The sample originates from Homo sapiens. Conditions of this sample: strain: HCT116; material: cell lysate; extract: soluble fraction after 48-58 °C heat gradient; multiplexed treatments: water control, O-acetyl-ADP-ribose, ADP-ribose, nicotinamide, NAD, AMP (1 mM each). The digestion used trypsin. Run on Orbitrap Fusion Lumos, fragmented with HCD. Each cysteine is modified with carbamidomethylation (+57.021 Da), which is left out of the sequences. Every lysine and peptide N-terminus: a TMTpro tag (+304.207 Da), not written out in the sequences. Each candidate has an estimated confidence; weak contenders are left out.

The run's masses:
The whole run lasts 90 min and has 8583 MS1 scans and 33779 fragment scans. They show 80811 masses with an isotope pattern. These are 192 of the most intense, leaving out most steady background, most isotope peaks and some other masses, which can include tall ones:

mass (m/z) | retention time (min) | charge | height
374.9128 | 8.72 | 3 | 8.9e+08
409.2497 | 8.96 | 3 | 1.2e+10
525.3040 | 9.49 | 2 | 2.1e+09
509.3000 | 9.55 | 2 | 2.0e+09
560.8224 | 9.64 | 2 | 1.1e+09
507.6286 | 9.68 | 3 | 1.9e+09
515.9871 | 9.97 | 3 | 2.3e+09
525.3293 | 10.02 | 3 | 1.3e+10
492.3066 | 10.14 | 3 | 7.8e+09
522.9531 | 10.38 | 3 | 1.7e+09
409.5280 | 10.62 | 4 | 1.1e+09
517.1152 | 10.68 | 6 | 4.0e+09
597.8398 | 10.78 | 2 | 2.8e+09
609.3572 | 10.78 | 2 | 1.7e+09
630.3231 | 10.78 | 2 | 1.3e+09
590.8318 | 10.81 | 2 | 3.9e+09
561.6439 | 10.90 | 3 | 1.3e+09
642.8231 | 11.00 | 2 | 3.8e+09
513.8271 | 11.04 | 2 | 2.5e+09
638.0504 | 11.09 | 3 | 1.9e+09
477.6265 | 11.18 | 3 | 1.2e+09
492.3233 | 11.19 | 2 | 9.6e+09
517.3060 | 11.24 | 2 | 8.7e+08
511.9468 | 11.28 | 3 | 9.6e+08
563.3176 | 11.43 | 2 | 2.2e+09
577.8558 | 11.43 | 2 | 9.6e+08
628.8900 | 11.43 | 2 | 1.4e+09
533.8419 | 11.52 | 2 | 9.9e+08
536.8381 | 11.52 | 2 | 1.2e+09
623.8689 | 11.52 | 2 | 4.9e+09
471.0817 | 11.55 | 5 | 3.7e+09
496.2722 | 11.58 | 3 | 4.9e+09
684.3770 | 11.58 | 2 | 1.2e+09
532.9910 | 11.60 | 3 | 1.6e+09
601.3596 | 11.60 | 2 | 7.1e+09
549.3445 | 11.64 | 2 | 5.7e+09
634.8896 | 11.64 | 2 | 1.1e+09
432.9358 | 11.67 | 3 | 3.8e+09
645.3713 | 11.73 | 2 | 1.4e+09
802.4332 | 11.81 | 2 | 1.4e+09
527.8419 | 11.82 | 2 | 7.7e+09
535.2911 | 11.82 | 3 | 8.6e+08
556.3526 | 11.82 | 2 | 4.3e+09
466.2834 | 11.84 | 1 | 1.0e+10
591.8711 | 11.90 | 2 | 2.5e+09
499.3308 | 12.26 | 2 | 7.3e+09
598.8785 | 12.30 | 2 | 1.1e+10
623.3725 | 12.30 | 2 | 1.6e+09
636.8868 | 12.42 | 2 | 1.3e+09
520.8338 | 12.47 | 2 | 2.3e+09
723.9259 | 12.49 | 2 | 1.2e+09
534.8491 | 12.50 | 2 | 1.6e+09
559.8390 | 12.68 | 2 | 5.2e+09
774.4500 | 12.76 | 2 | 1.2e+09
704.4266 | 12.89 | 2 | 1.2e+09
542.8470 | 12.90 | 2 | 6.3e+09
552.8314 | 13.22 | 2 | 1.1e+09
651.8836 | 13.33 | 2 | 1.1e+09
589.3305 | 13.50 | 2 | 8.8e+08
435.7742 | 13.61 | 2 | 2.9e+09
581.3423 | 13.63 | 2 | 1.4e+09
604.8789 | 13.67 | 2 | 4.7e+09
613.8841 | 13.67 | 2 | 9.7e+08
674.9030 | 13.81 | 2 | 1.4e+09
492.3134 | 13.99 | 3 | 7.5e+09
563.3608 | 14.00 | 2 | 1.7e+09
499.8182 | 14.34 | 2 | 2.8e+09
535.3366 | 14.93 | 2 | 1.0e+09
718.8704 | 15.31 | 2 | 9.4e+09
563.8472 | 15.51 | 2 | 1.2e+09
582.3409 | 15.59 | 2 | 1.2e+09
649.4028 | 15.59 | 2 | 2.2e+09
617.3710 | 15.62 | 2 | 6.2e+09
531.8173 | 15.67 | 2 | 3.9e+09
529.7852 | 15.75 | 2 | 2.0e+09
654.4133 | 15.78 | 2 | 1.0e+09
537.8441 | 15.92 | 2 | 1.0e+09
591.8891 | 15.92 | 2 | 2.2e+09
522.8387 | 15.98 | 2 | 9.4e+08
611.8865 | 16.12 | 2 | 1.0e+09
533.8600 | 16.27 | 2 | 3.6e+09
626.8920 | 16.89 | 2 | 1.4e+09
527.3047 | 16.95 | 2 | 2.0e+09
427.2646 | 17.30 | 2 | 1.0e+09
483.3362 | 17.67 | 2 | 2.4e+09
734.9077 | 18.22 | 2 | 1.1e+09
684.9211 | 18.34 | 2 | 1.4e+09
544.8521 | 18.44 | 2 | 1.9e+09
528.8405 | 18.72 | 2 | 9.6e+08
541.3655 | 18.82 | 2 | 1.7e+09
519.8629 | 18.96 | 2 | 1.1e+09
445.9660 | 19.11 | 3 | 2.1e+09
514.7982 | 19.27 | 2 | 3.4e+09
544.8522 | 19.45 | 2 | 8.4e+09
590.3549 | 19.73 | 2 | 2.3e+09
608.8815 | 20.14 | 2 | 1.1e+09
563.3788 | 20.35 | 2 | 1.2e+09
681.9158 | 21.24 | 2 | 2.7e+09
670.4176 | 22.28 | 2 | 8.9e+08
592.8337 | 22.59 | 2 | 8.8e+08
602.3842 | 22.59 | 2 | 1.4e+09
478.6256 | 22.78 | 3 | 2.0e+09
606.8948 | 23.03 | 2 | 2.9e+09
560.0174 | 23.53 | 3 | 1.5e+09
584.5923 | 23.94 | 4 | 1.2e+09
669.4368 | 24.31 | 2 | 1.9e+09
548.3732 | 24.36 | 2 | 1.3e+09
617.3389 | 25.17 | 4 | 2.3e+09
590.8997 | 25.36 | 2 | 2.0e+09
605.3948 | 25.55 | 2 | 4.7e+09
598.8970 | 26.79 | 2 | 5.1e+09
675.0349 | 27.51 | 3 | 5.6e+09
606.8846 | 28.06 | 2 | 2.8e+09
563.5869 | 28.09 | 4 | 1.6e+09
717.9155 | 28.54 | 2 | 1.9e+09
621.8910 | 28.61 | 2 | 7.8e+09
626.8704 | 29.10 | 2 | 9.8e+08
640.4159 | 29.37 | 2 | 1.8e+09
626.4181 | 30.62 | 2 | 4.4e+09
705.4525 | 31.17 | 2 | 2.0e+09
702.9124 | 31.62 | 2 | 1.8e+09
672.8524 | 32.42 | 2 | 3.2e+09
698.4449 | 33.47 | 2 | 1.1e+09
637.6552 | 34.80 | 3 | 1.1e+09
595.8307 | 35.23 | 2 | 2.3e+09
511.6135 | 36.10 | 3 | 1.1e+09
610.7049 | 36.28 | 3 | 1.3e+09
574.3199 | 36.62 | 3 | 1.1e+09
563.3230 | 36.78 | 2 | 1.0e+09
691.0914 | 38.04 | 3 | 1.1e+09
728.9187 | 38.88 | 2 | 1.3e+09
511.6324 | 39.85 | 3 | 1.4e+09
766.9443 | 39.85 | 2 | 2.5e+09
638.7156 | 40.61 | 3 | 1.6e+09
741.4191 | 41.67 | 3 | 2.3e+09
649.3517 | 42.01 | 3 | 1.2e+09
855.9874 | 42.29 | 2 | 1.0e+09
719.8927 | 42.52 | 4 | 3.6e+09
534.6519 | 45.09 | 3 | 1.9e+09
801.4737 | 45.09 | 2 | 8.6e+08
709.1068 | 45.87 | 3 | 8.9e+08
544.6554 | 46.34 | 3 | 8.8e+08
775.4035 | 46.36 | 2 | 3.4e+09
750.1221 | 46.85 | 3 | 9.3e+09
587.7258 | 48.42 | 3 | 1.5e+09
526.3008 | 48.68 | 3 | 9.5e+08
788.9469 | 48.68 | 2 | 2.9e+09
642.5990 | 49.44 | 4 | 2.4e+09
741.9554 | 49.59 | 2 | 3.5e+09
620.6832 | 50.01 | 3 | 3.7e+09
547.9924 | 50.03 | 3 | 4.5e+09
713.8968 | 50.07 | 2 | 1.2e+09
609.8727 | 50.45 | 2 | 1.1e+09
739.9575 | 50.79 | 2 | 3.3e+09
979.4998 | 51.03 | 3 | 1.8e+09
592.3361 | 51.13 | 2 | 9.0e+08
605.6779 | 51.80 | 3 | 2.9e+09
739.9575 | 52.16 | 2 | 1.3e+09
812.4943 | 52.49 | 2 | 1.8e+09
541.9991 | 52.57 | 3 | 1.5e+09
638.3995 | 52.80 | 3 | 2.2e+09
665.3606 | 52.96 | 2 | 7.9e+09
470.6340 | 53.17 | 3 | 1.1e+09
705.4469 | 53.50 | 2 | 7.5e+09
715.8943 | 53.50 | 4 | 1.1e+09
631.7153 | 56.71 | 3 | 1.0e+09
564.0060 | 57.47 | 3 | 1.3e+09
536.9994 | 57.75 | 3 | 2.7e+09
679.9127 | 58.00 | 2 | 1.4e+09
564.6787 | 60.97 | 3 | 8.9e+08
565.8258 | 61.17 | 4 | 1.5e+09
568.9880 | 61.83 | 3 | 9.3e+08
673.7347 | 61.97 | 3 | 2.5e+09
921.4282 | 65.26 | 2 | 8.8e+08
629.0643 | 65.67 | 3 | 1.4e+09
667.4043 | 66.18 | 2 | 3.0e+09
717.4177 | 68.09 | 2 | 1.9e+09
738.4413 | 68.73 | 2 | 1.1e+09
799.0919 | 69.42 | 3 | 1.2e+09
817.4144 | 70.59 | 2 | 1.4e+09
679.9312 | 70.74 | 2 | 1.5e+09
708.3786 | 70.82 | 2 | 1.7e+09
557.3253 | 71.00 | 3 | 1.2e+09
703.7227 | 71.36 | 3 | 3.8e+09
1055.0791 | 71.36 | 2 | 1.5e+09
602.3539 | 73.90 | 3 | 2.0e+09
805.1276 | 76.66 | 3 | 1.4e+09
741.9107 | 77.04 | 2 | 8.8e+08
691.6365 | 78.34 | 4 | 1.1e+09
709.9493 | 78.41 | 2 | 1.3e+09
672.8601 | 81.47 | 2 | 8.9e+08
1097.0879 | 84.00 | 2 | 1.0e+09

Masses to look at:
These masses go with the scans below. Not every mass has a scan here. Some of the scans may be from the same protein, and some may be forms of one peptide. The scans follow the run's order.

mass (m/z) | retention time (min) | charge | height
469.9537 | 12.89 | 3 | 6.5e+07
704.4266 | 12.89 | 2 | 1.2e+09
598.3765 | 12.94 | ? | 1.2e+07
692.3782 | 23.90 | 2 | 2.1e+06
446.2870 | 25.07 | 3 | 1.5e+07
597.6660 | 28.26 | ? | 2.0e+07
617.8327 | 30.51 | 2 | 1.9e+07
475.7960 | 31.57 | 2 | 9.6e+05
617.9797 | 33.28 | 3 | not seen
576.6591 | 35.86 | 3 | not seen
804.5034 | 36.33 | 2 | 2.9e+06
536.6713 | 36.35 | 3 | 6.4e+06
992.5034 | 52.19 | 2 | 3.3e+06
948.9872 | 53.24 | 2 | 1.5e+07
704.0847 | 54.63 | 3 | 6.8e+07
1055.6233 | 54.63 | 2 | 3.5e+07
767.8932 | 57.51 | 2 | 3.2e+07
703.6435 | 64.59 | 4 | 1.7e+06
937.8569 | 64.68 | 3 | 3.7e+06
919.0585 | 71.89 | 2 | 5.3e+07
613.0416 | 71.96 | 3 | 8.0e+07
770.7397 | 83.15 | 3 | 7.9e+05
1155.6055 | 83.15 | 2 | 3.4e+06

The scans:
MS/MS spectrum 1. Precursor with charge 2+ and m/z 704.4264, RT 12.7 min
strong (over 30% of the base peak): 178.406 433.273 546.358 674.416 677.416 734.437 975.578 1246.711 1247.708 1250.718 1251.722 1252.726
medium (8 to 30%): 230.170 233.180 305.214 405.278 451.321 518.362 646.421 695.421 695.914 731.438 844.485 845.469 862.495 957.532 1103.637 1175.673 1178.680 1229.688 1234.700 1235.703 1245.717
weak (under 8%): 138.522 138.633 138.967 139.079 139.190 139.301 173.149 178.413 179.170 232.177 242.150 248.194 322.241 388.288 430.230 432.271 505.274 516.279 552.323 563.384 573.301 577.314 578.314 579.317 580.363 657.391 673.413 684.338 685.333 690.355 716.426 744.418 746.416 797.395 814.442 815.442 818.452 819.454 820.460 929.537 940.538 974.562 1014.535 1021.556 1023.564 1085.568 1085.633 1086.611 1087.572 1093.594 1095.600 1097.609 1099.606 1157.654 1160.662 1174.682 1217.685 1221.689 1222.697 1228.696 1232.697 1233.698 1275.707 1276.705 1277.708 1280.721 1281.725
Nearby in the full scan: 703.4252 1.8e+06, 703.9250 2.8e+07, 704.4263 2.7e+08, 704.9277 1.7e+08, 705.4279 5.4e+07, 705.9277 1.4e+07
Proposed peptides: {"QLQGPEK": "secure, 99%"}
Ion assignments:
451.321 → y1
580.363 → y2
677.416 → y3
734.437 → y4
862.495 → y5
975.578 → y6
433.273 → b1
546.358 → b2
674.416 → b3
731.438 → b4
957.532 → b6
716.426 → y4-H2O
844.485 → y5-H2O
845.469 → y5-NH3
657.391 → b3-NH3
405.278 → a1
518.362 → a2
646.421 → a3
929.537 → a6
695.421 → parent-H2O++
695.914 → parent-NH3++
242.150 → internal LQ
305.214 → intact tag

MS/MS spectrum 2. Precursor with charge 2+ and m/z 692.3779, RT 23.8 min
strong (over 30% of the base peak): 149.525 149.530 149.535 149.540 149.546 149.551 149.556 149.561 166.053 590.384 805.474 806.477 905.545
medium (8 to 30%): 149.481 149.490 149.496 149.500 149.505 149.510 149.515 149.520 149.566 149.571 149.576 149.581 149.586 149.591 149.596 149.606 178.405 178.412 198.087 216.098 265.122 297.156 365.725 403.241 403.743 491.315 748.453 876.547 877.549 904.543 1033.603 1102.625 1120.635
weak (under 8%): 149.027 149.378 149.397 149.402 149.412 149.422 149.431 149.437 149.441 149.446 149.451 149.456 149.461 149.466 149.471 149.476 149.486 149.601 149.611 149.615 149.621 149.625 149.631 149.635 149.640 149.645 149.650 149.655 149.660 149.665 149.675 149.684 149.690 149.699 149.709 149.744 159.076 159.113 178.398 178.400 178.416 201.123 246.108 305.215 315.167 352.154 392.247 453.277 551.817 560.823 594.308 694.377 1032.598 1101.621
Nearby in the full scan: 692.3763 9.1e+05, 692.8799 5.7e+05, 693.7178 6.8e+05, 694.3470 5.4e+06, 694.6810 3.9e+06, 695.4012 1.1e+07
Proposed peptides: {"SVVTGGVQSVM[Oxidation]": "secure, 99%"}
Ion assignments:
166.053 → y1
265.122 → y2
352.154 → y3
392.247 → b1
491.315 → b2
590.384 → b3
748.453 → b5
805.474 → b6
904.543 → b7
1032.598 → b8
201.123 → y2-CH4SO
1101.621 → b9-H2O
876.547 → a7
305.215 → intact tag
806.477 → b6 13C

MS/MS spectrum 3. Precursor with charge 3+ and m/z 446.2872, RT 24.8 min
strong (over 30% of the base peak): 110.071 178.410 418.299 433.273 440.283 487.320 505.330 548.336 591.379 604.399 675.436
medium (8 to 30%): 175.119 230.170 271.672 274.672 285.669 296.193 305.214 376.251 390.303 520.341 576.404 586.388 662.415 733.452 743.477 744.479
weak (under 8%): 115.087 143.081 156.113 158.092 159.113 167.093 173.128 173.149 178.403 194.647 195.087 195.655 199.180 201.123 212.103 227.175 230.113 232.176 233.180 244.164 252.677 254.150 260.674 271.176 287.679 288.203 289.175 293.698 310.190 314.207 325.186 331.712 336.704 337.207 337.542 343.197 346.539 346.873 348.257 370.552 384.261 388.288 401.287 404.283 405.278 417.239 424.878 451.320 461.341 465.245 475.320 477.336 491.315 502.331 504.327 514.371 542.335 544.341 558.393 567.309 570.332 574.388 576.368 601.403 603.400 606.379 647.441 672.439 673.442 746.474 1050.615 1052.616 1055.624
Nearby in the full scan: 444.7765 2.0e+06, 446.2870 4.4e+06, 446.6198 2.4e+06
Proposed peptides: {"ISVAAAS[Dehydrated]K": "probable, 90%"}
Ion assignments:
451.320 → y1
520.341 → y2
260.674 → y2++
591.379 → y3
296.193 → y3++
662.415 → y4
331.712 → y4++
733.452 → y5
418.299 → b1
505.330 → b2
604.399 → b3
675.436 → b4
746.474 → b5
502.331 → y2-H2O
287.679 → y3-NH3++
487.320 → b2-H2O
586.388 → b3-H2O
390.303 → a1
477.336 → a2
576.404 → a3
647.441 → a4
440.283 → parent-H2O+++
115.087 → internal AA-CO
143.081 → internal AA
212.103 → internal AAS[Dehydrated]
305.214 → intact tag

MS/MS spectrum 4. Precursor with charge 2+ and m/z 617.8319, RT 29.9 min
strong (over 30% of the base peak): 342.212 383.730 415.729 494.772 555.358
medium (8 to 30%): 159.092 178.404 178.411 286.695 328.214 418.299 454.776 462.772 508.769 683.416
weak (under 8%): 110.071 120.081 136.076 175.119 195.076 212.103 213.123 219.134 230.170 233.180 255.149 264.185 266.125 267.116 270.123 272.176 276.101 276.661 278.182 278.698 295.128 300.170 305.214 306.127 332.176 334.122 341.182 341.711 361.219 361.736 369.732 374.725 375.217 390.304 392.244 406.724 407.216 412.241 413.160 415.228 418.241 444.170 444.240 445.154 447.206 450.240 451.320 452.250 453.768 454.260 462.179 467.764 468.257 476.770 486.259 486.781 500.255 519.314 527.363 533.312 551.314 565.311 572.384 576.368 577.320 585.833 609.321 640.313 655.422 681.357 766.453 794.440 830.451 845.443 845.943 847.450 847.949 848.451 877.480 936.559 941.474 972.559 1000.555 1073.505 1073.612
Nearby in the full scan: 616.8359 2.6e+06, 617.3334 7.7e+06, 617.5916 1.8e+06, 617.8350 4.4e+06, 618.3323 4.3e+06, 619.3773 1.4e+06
Proposed peptides: {"LHQM[Oxidation]WLS": "secure, 98%"}
Ion assignments:
219.134 → y2
418.299 → b1
555.358 → b2
683.416 → b3
830.451 → b4
415.729 → b4++
508.769 → b5++
565.311 → b6++
766.453 → b4-CH4SO
406.724 → b4-H2O++
407.216 → b4-NH3++
500.255 → b5-NH3++
390.304 → a1
527.363 → a2
655.422 → a3
585.833 → parent-CH4SO++
609.321 → parent-NH3++
413.160 → internal HQM[Oxidation]
447.206 → internal M[Oxidation]WL
462.179 → internal QM[Oxidation]W
110.071 → imm(H)
159.092 → imm(W)
305.214 → intact tag

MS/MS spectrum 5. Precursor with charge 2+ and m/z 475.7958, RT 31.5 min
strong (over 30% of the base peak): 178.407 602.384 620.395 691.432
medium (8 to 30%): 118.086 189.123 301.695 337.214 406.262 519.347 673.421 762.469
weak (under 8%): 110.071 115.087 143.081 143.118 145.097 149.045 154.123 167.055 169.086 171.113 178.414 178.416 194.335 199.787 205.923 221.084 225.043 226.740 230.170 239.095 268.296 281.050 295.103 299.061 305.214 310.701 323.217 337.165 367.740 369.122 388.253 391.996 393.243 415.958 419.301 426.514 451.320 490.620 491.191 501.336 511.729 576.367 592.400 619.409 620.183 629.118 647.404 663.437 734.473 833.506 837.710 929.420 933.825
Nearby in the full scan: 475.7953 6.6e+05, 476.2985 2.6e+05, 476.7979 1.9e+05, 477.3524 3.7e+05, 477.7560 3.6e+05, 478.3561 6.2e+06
Proposed peptides: {"TLTAAAV": "secure, 99%"}
Ion assignments:
118.086 → y1
189.123 → y2
406.262 → b1
519.347 → b2
620.395 → b3
691.432 → b4
762.469 → b5
833.506 → b6
171.113 → y2-H2O
501.336 → b2-H2O
602.384 → b3-H2O
673.421 → b4-H2O
592.400 → a3
663.437 → a4
734.473 → a5
115.087 → internal AA-CO
143.081 → internal AA
305.214 → intact tag

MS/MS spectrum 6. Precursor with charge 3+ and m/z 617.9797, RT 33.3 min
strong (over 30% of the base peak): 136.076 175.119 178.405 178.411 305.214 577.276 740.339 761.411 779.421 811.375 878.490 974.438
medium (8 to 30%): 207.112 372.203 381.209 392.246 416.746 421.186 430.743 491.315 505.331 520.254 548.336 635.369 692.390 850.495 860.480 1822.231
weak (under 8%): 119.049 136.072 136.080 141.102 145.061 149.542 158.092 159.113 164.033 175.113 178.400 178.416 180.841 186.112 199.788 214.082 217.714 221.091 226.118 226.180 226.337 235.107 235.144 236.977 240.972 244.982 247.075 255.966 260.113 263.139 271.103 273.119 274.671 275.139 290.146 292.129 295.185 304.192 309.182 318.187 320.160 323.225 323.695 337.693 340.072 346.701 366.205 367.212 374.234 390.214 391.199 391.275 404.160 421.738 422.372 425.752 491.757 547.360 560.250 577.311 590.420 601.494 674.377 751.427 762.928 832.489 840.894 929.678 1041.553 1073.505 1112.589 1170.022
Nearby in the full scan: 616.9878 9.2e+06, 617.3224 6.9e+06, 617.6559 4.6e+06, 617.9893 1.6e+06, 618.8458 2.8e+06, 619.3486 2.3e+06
Proposed peptides: {"SVGSGSVYAYGVMDR": "secure, 99%"}
Ion assignments:
175.119 → y1
290.146 → y2
421.186 → y3
520.254 → y4
577.276 → y5
740.339 → y6
811.375 → y7
974.438 → y8
1073.505 → y9
392.246 → b1
491.315 → b2
548.336 → b3
635.369 → b4
692.390 → b5
779.421 → b6
878.490 → b7
1041.553 → b8
1112.589 → b9
158.092 → y1-NH3
273.119 → y2-NH3
404.160 → y3-NH3
560.250 → y5-NH3
674.377 → b5-H2O
761.411 → b6-H2O
860.480 → b7-H2O
751.427 → a6
850.495 → a7
145.061 → internal GS
207.112 → internal YA-CO
221.091 → internal YG
235.107 → internal YA
235.144 → internal VY-CO
247.075 → internal MD
263.139 → internal VY
292.129 → internal AYG
320.160 → internal YGV
391.199 → internal AYGV
136.076 → imm(Y)
305.214 → intact tag

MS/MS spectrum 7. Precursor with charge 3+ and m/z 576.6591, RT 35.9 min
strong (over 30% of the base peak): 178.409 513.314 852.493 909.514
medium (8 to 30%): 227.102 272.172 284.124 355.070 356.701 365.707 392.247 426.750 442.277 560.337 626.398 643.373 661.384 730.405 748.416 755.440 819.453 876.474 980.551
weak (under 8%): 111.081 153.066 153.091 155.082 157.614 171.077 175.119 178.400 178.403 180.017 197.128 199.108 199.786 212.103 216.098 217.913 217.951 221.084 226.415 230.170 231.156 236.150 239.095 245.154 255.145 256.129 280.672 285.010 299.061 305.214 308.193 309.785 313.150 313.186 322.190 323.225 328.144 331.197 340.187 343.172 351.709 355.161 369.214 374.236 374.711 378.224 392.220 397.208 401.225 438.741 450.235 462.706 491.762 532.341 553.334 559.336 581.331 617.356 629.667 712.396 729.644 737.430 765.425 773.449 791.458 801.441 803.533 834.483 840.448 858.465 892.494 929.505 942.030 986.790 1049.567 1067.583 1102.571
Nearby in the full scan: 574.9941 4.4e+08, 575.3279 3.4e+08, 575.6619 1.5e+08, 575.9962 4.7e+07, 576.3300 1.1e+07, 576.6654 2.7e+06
Proposed peptides: {"SPATSAGPELAGLPR": "secure, 99%"}
Ion assignments:
175.119 → y1
272.172 → y2
442.277 → y4
513.314 → y5
626.398 → y6
755.440 → y7
378.224 → y7++
852.493 → y8
426.750 → y8++
909.514 → y9
980.551 → y10
1067.583 → y11
392.247 → b1
560.337 → b3
661.384 → b4
748.416 → b5
819.453 → b6
876.474 → b7
1102.571 → b9
255.145 → y2-NH3
737.430 → y7-H2O
834.483 → y8-H2O
892.494 → y9-NH3
1049.567 → y11-H2O
643.373 → b4-H2O
730.405 → b5-H2O
801.441 → b6-H2O
858.465 → b7-H2O
532.341 → a3
791.458 → a6
155.082 → internal GP
199.108 → internal PE-CO
216.098 → internal SAG
227.102 → internal PE
284.124 → internal GPE
313.150 → internal SAGP
340.187 → internal PEL
355.161 → internal AGPE
397.208 → internal GPEL
581.331 → internal PELAGL
305.214 → intact tag

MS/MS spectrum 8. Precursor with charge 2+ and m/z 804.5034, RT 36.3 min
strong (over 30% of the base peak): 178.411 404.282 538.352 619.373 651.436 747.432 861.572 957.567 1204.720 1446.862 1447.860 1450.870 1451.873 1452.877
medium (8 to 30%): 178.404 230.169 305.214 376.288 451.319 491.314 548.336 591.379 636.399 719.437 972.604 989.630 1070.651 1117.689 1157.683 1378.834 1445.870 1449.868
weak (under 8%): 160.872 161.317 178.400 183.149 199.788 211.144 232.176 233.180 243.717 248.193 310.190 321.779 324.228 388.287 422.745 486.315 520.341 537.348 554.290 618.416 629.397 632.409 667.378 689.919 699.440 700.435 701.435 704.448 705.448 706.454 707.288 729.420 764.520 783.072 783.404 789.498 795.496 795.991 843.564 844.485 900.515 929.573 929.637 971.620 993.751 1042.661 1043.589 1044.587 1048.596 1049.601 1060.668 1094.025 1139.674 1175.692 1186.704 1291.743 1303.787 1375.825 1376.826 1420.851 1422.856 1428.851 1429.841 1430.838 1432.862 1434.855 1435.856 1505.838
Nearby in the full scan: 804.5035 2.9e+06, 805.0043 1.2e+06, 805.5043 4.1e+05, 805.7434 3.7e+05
Proposed peptides: {"VSGAQPILSK": "secure, 99%"}
Ion assignments:
451.319 → y1
538.352 → y2
651.436 → y3
764.520 → y4
861.572 → y5
989.630 → y6
1060.668 → y7
1117.689 → y8
1204.720 → y9
404.282 → b1
491.314 → b2
548.336 → b3
619.373 → b4
747.432 → b5
844.485 → b6
957.567 → b7
1070.651 → b8
1157.683 → b9
843.564 → y5-H2O
971.620 → y6-H2O
972.604 → y6-NH3
486.315 → y6-H2O++
1042.661 → y7-H2O
1186.704 → y9-H2O
729.420 → b5-H2O
1139.674 → b9-H2O
376.288 → a1
520.341 → a3
591.379 → a4
719.437 → a5
929.573 → a7
795.496 → parent-H2O++
795.991 → parent-NH3++
183.149 → internal PI-CO
211.144 → internal PI
324.228 → internal PIL
305.214 → intact tag

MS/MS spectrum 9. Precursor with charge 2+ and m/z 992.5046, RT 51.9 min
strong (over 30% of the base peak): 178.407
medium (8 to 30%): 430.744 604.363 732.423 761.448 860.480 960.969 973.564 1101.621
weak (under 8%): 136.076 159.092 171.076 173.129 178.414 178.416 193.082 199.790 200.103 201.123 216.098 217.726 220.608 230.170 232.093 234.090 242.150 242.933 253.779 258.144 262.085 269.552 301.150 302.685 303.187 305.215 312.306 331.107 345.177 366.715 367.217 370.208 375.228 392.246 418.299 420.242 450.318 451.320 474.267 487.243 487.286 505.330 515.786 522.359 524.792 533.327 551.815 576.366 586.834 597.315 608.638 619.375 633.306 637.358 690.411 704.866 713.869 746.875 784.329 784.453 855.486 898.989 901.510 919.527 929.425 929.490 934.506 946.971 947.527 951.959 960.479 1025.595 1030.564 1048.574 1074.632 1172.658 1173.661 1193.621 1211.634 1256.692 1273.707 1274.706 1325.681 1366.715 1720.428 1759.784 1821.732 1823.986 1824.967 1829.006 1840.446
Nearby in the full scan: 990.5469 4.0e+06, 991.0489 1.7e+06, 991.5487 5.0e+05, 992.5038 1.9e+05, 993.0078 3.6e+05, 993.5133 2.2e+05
Proposed peptides: {"DIAQQLQATCTSLGSS": "secure, 99%"}
Ion assignments:
193.082 → y2
420.242 → b1
533.327 → b2
604.363 → b3
732.423 → b4
860.480 → b5
973.564 → b6
1101.621 → b7
1172.658 → b8
1273.707 → b9
232.093 → y3-H2O
345.177 → y4-H2O
1256.692 → b9-NH3
392.246 → a1
505.330 → a2
576.366 → a3
305.215 → intact tag
1274.706 → b9 13C

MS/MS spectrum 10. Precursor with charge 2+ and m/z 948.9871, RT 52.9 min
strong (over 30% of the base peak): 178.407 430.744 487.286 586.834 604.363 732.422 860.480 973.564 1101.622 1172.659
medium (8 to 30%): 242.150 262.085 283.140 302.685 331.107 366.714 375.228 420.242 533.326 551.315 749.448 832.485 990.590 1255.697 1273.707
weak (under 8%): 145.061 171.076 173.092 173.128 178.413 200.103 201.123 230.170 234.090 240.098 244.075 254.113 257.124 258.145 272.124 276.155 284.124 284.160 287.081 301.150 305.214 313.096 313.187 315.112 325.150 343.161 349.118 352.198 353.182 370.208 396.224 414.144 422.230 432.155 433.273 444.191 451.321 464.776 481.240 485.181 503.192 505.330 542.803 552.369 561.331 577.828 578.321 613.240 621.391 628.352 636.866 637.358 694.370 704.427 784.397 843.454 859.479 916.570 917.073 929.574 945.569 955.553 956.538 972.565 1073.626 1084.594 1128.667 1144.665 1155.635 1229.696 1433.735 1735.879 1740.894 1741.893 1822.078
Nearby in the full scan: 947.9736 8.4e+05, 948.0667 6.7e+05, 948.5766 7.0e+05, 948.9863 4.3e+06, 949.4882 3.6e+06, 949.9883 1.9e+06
Relative to scan 9, this peptide measures about 87.03 Da lighter. Recurring here: scan 9's b2, b3, b4, b5, b6, b7, b8 and b9.
Proposed peptides: {"DIAQQLQATCTSLGS": "secure, 99%"}
Ion assignments:
276.155 → y3
420.242 → b1
533.326 → b2
604.363 → b3
732.422 → b4
860.480 → b5
973.564 → b6
1101.622 → b7
1172.659 → b8
1273.707 → b9
1433.735 → b10
145.061 → y2-H2O
258.145 → y3-H2O
843.454 → b5-NH3
955.553 → b6-H2O
956.538 → b6-NH3
1084.594 → b7-NH3
1155.635 → b8-NH3
1255.697 → b9-H2O
505.330 → a2
704.427 → a4
832.485 → a5
945.569 → a6
1073.626 → a7
1144.665 → a8
173.092 → internal AT
173.128 → internal SL-CO
200.103 → internal AQ
201.123 → internal SL
234.090 → internal TC-CO
242.150 → internal QL
244.075 → internal TC-H2O
257.124 → internal QQ
262.085 → internal TC
283.140 → internal QAT-H2O
301.150 → internal QAT
313.187 → internal IAQ
331.107 → internal CTS-H2O
349.118 → internal CTS
370.208 → internal QQL
305.214 → intact tag

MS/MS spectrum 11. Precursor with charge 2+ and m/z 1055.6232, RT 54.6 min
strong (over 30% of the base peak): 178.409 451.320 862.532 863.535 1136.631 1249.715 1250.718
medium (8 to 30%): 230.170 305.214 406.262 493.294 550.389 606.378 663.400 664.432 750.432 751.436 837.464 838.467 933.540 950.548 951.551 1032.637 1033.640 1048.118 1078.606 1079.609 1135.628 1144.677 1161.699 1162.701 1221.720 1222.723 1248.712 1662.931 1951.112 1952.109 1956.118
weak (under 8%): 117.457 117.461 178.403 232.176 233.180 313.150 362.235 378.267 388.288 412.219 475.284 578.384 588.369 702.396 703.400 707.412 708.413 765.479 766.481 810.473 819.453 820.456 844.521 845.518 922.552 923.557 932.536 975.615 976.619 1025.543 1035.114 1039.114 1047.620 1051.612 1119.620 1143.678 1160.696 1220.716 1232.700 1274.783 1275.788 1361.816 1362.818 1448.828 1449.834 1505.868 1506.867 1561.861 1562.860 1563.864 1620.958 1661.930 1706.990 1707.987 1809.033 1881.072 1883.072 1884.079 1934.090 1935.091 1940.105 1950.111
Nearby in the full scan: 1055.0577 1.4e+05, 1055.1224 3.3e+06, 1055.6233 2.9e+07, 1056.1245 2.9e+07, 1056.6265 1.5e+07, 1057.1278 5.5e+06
Proposed peptides: {"TSLGSSIQGLPTNVK": "secure, 99%"}
Ion assignments:
451.320 → y1
550.389 → y2
664.432 → y3
765.479 → y4
862.532 → y5
975.615 → y6
1032.637 → y7
1160.696 → y8
406.262 → b1
493.294 → b2
606.378 → b3
663.400 → b4
750.432 → b5
837.464 → b6
950.548 → b7
1078.606 → b8
1135.628 → b9
1248.712 → b10
844.521 → y5-H2O
1143.678 → y8-NH3
475.284 → b2-H2O
588.369 → b3-H2O
819.453 → b6-H2O
932.536 → b7-H2O
378.267 → a1
578.384 → a3
922.552 → a7
1220.716 → a10
313.150 → internal PTN
412.219 → internal PTNV
305.214 → intact tag
820.456 → b6-H2O 13C
923.557 → a7 13C

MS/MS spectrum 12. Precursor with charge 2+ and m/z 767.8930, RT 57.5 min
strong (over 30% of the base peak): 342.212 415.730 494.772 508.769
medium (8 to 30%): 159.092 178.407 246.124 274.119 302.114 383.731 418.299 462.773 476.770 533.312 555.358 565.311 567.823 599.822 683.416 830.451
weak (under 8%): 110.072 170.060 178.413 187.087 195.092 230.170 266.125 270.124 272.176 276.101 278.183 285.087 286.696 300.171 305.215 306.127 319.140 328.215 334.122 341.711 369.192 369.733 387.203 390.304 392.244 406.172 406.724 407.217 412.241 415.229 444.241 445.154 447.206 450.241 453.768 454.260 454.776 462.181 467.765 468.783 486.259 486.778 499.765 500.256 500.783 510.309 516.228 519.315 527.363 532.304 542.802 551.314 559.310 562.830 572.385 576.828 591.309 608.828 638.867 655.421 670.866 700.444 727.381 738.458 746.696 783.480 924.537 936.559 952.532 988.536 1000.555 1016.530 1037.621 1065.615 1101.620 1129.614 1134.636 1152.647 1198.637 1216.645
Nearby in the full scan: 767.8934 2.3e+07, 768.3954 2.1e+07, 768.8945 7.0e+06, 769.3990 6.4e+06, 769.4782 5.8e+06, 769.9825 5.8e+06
Against scan 4, the neutral mass is about 300.12 Da heavier. Shared peaks include scan 4's b1, b2, b3, b4, b4++, b5++ and b6++.
Proposed peptides: {"LHQM[Oxidation]WLSWN": "secure, 99%"}
Ion assignments:
319.140 → y2
406.172 → y3
418.299 → b1
555.358 → b2
683.416 → b3
830.451 → b4
415.730 → b4++
1016.530 → b5
508.769 → b5++
1129.614 → b6
565.311 → b6++
1216.645 → b7
608.828 → b7++
302.114 → y2-NH3
406.724 → b4-H2O++
407.217 → b4-NH3++
952.532 → b5-CH4SO
499.765 → b5-H2O++
500.256 → b5-NH3++
1065.615 → b6-CH4SO
1152.647 → b7-CH4SO
1198.637 → b7-H2O
599.822 → b7-H2O++
390.304 → a1
527.363 → a2
655.421 → a3
988.536 → a5
1101.620 → a6
246.124 → internal SW-CO
266.125 → internal HQ
272.176 → internal WL-CO
274.119 → internal SW
276.101 → internal QM[Oxidation]
300.171 → internal WL
306.127 → internal M[Oxidation]W-CO
334.122 → internal M[Oxidation]W
369.192 → internal WLS-H2O
387.203 → internal WLS
447.206 → internal M[Oxidation]WL
462.181 → internal QM[Oxidation]W
110.072 → imm(H)
159.092 → imm(W)
305.215 → intact tag

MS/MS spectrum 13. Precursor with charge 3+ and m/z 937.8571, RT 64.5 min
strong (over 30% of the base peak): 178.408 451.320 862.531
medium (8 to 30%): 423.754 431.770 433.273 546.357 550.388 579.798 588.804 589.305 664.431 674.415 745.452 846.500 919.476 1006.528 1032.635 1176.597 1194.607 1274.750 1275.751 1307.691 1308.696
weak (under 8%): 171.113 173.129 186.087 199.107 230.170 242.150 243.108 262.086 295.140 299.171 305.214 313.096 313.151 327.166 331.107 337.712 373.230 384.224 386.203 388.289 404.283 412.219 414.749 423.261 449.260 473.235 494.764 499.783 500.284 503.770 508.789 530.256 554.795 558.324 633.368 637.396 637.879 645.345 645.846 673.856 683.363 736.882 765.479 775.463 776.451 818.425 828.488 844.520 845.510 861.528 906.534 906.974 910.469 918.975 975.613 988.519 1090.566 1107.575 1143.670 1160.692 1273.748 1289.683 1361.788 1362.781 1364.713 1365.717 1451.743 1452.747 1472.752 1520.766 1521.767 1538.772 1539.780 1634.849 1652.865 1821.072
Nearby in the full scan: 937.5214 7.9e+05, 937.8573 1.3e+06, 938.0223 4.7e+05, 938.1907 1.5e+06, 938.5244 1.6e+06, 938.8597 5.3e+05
Compared with scan 11, the neutral mass is about 701.32 Da heavier. Shared peaks include that scan's y1, y2, y3, y4, y5, y6, y7 and y8. Shifted by that mass: scan 11's b1 to 1107.575 (b7 here), b2 to 1194.607 (b8 here), b3 to 1307.691 (b9 here), b4 to 1364.713 (b10 here), b5 to 1451.743 (b11 here).
Proposed peptides: {"QLQATCTSLGSSIQGLPTNVK": "secure, 99%"}
Ion assignments:
451.320 → y1
550.388 → y2
664.431 → y3
765.479 → y4
862.531 → y5
431.770 → y5++
975.613 → y6
1032.635 → y7
1160.692 → y8
637.396 → y9++
433.273 → b1
546.357 → b2
674.415 → b3
745.452 → b4
846.500 → b5
1006.528 → b6
1107.575 → b7
1194.607 → b8
1307.691 → b9
1364.713 → b10
1451.743 → b11
1538.772 → b12
844.520 → y5-H2O
845.510 → y5-NH3
423.261 → y5-NH3++
1143.670 → y8-NH3
828.488 → b5-H2O
988.519 → b6-H2O
1176.597 → b8-H2O
1289.683 → b9-H2O
1520.766 → b12-H2O
1521.767 → b12-NH3
1634.849 → b13-NH3
171.113 → internal LG
186.087 → internal QG
199.107 → internal PT
242.150 → internal LQ
262.086 → internal TC
295.140 → internal PTN-H2O
299.171 → internal IQG
313.151 → internal PTN
386.203 → internal SIQG
412.219 → internal PTNV
305.214 → intact tag
1308.696 → b9 13C
1365.717 → b10 13C
1539.780 → b12 13C

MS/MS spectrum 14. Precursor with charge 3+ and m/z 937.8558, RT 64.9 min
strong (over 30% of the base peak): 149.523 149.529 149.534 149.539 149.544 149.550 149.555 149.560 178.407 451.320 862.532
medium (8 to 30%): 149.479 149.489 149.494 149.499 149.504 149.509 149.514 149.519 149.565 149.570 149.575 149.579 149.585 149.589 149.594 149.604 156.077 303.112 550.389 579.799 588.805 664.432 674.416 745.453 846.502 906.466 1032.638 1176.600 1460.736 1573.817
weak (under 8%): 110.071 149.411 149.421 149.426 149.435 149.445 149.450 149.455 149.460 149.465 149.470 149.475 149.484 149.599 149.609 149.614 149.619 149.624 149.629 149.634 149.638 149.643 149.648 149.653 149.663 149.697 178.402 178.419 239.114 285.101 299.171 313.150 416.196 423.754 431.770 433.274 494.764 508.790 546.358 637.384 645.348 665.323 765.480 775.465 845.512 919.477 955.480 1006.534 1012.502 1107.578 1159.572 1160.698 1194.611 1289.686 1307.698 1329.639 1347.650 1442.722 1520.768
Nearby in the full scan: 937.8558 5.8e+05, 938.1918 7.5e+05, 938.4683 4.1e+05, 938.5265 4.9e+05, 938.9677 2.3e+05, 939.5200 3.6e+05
Same precursor as scan 13 and at about the same time. Shared peaks include scan 13's y1, y2, y3, y4, y5, y5++, y7 and y8.
Proposed peptides: {"QLQATCTSLGSSIQGLPTNVK": "secure, 99%"}
Ion assignments:
451.320 → y1
550.389 → y2
664.432 → y3
765.480 → y4
862.532 → y5
431.770 → y5++
1032.638 → y7
1160.698 → y8
433.274 → b1
546.358 → b2
674.416 → b3
745.453 → b4
846.502 → b5
1006.534 → b6
1107.578 → b7
1194.611 → b8
1307.698 → b9
845.512 → y5-NH3
1176.600 → b8-H2O
1289.686 → b9-H2O
1520.768 → b12-H2O

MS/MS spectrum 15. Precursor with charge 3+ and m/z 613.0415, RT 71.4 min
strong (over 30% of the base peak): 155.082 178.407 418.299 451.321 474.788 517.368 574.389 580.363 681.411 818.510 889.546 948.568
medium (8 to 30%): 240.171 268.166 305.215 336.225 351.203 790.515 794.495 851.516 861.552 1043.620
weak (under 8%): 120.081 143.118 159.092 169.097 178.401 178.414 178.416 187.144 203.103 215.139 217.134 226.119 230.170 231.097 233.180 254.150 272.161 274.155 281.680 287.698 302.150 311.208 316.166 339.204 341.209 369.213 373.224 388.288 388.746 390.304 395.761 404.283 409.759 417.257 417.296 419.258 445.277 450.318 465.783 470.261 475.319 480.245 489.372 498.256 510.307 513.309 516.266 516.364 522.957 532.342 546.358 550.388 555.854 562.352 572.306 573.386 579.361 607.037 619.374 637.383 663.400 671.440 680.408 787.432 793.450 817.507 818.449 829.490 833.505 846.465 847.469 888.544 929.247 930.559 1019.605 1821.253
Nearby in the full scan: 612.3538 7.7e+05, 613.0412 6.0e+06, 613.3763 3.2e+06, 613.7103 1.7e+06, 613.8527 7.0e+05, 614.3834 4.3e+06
Proposed peptides: {"LVGPFAPGITEK": "secure, 99%"}
Ion assignments:
451.321 → y1
580.363 → y2
681.411 → y3
341.209 → y3++
794.495 → y4
851.516 → y5
948.568 → y6
474.788 → y6++
1019.605 → y7
510.307 → y7++
418.299 → b1
517.368 → b2
574.389 → b3
671.440 → b4
818.510 → b5
889.546 → b6
1043.620 → b8
562.352 → y2-H2O
281.680 → y2-H2O++
663.400 → y3-H2O
388.746 → y4-H2O++
833.505 → y5-H2O
417.257 → y5-H2O++
930.559 → y6-H2O
465.783 → y6-H2O++
390.304 → a1
489.372 → a2
790.515 → a5
861.552 → a6
607.037 → parent-H2O+++
155.082 → internal GP
169.097 → internal AP
187.144 → internal IT-CO
203.103 → internal TE-CO
215.139 → internal IT
226.119 → internal APG
231.097 → internal TE
254.150 → internal VGP
268.166 → internal PGI
272.161 → internal GIT
302.150 → internal GPF
316.166 → internal PFA
339.204 → internal APGI
369.213 → internal PGIT
498.256 → internal PGITE
120.081 → imm(F)
305.215 → intact tag

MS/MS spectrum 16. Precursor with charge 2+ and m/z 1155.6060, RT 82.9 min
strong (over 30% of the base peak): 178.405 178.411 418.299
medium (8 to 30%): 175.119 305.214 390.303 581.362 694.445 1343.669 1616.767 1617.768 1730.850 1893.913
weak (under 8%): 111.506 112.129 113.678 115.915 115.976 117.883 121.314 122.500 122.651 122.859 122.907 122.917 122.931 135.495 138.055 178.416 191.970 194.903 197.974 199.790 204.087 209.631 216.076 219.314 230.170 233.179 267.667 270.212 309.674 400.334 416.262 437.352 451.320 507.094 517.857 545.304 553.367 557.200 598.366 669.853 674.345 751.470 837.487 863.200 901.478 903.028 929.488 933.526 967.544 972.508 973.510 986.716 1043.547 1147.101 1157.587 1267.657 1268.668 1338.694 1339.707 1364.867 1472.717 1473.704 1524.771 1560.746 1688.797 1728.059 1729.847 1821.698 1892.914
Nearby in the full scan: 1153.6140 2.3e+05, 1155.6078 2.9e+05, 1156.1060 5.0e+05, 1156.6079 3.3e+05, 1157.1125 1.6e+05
Proposed peptides: {"LYLGSEWNAANLEELQR": "secure, 99%"}
Ion assignments:
175.119 → y1
416.262 → y3
545.304 → y4
674.345 → y5
901.478 → y7
972.508 → y8
1043.547 → y9
1157.587 → y10
1343.669 → y11
1472.717 → y12
1616.767 → y14
1729.847 → y15
1892.914 → y16
418.299 → b1
581.362 → b2
694.445 → b3
751.470 → b4
967.544 → b6
1267.657 → b8
1338.694 → b9
390.303 → a1
553.367 → a2
1147.101 → parent-NH3++
305.214 → intact tag
1268.668 → b8 13C
1339.707 → b9 13C
1617.768 → y14 13C

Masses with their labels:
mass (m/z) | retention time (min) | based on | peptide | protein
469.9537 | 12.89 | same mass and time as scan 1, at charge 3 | QLQGPEK | PLIN3
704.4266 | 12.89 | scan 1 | QLQGPEK | PLIN3
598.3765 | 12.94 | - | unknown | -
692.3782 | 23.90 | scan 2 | SVVTGGVQSVM[Oxidation] | PLIN3
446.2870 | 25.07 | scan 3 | ISVAAAS[Dehydrated]K | PSMB5
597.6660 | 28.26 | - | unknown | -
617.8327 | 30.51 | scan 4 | LHQM[Oxidation]WLS | PLIN3
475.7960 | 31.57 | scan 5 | TLTAAAV | PLIN3
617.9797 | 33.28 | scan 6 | SVGSGSVYAYGVMDR | PSMB5
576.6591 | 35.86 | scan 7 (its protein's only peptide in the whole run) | SPATSAGPELAGLPR | MEX3A (rests on one peptide)
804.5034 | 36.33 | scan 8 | VSGAQPILSK | PLIN3
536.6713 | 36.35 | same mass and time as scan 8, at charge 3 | VSGAQPILSK | PLIN3
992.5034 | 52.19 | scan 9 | DIAQQLQATCTSLGSS | PLIN3
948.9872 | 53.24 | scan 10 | DIAQQLQATCTSLGS | PLIN3
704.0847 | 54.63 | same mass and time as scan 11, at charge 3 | TSLGSSIQGLPTNVK | PLIN3
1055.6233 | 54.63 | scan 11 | TSLGSSIQGLPTNVK | PLIN3
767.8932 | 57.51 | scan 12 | LHQM[Oxidation]WLSWN | PLIN3
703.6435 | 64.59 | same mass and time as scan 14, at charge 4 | QLQATCTSLGSSIQGLPTNVK | PLIN3
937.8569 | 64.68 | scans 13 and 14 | QLQATCTSLGSSIQGLPTNVK | PLIN3
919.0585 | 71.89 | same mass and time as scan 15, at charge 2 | LVGPFAPGITEK | PLIN3
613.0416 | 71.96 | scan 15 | LVGPFAPGITEK | PLIN3
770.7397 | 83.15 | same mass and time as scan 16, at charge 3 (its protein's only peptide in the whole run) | LYLGSEWNAANLEELQR | SSH3 (rests on one peptide)
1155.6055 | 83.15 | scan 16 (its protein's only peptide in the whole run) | LYLGSEWNAANLEELQR | SSH3 (rests on one peptide)

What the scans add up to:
- Scans 1, 2, 4, 5, 8, 9, 10, 11, 12, 13, 14 and 15: 11 peptides of Perilipin-3 (PLIN3, O60664). These scans cover residues 69-84, 167-177, 297-305, 308-314, 332-356 and 417-428 of its 434 residues.
- Scans 3 and 6: 2 peptides of Proteasome subunit beta type-5 (PSMB5, P28074). These scans cover residues 133-140 and 186-200 of its 263 residues.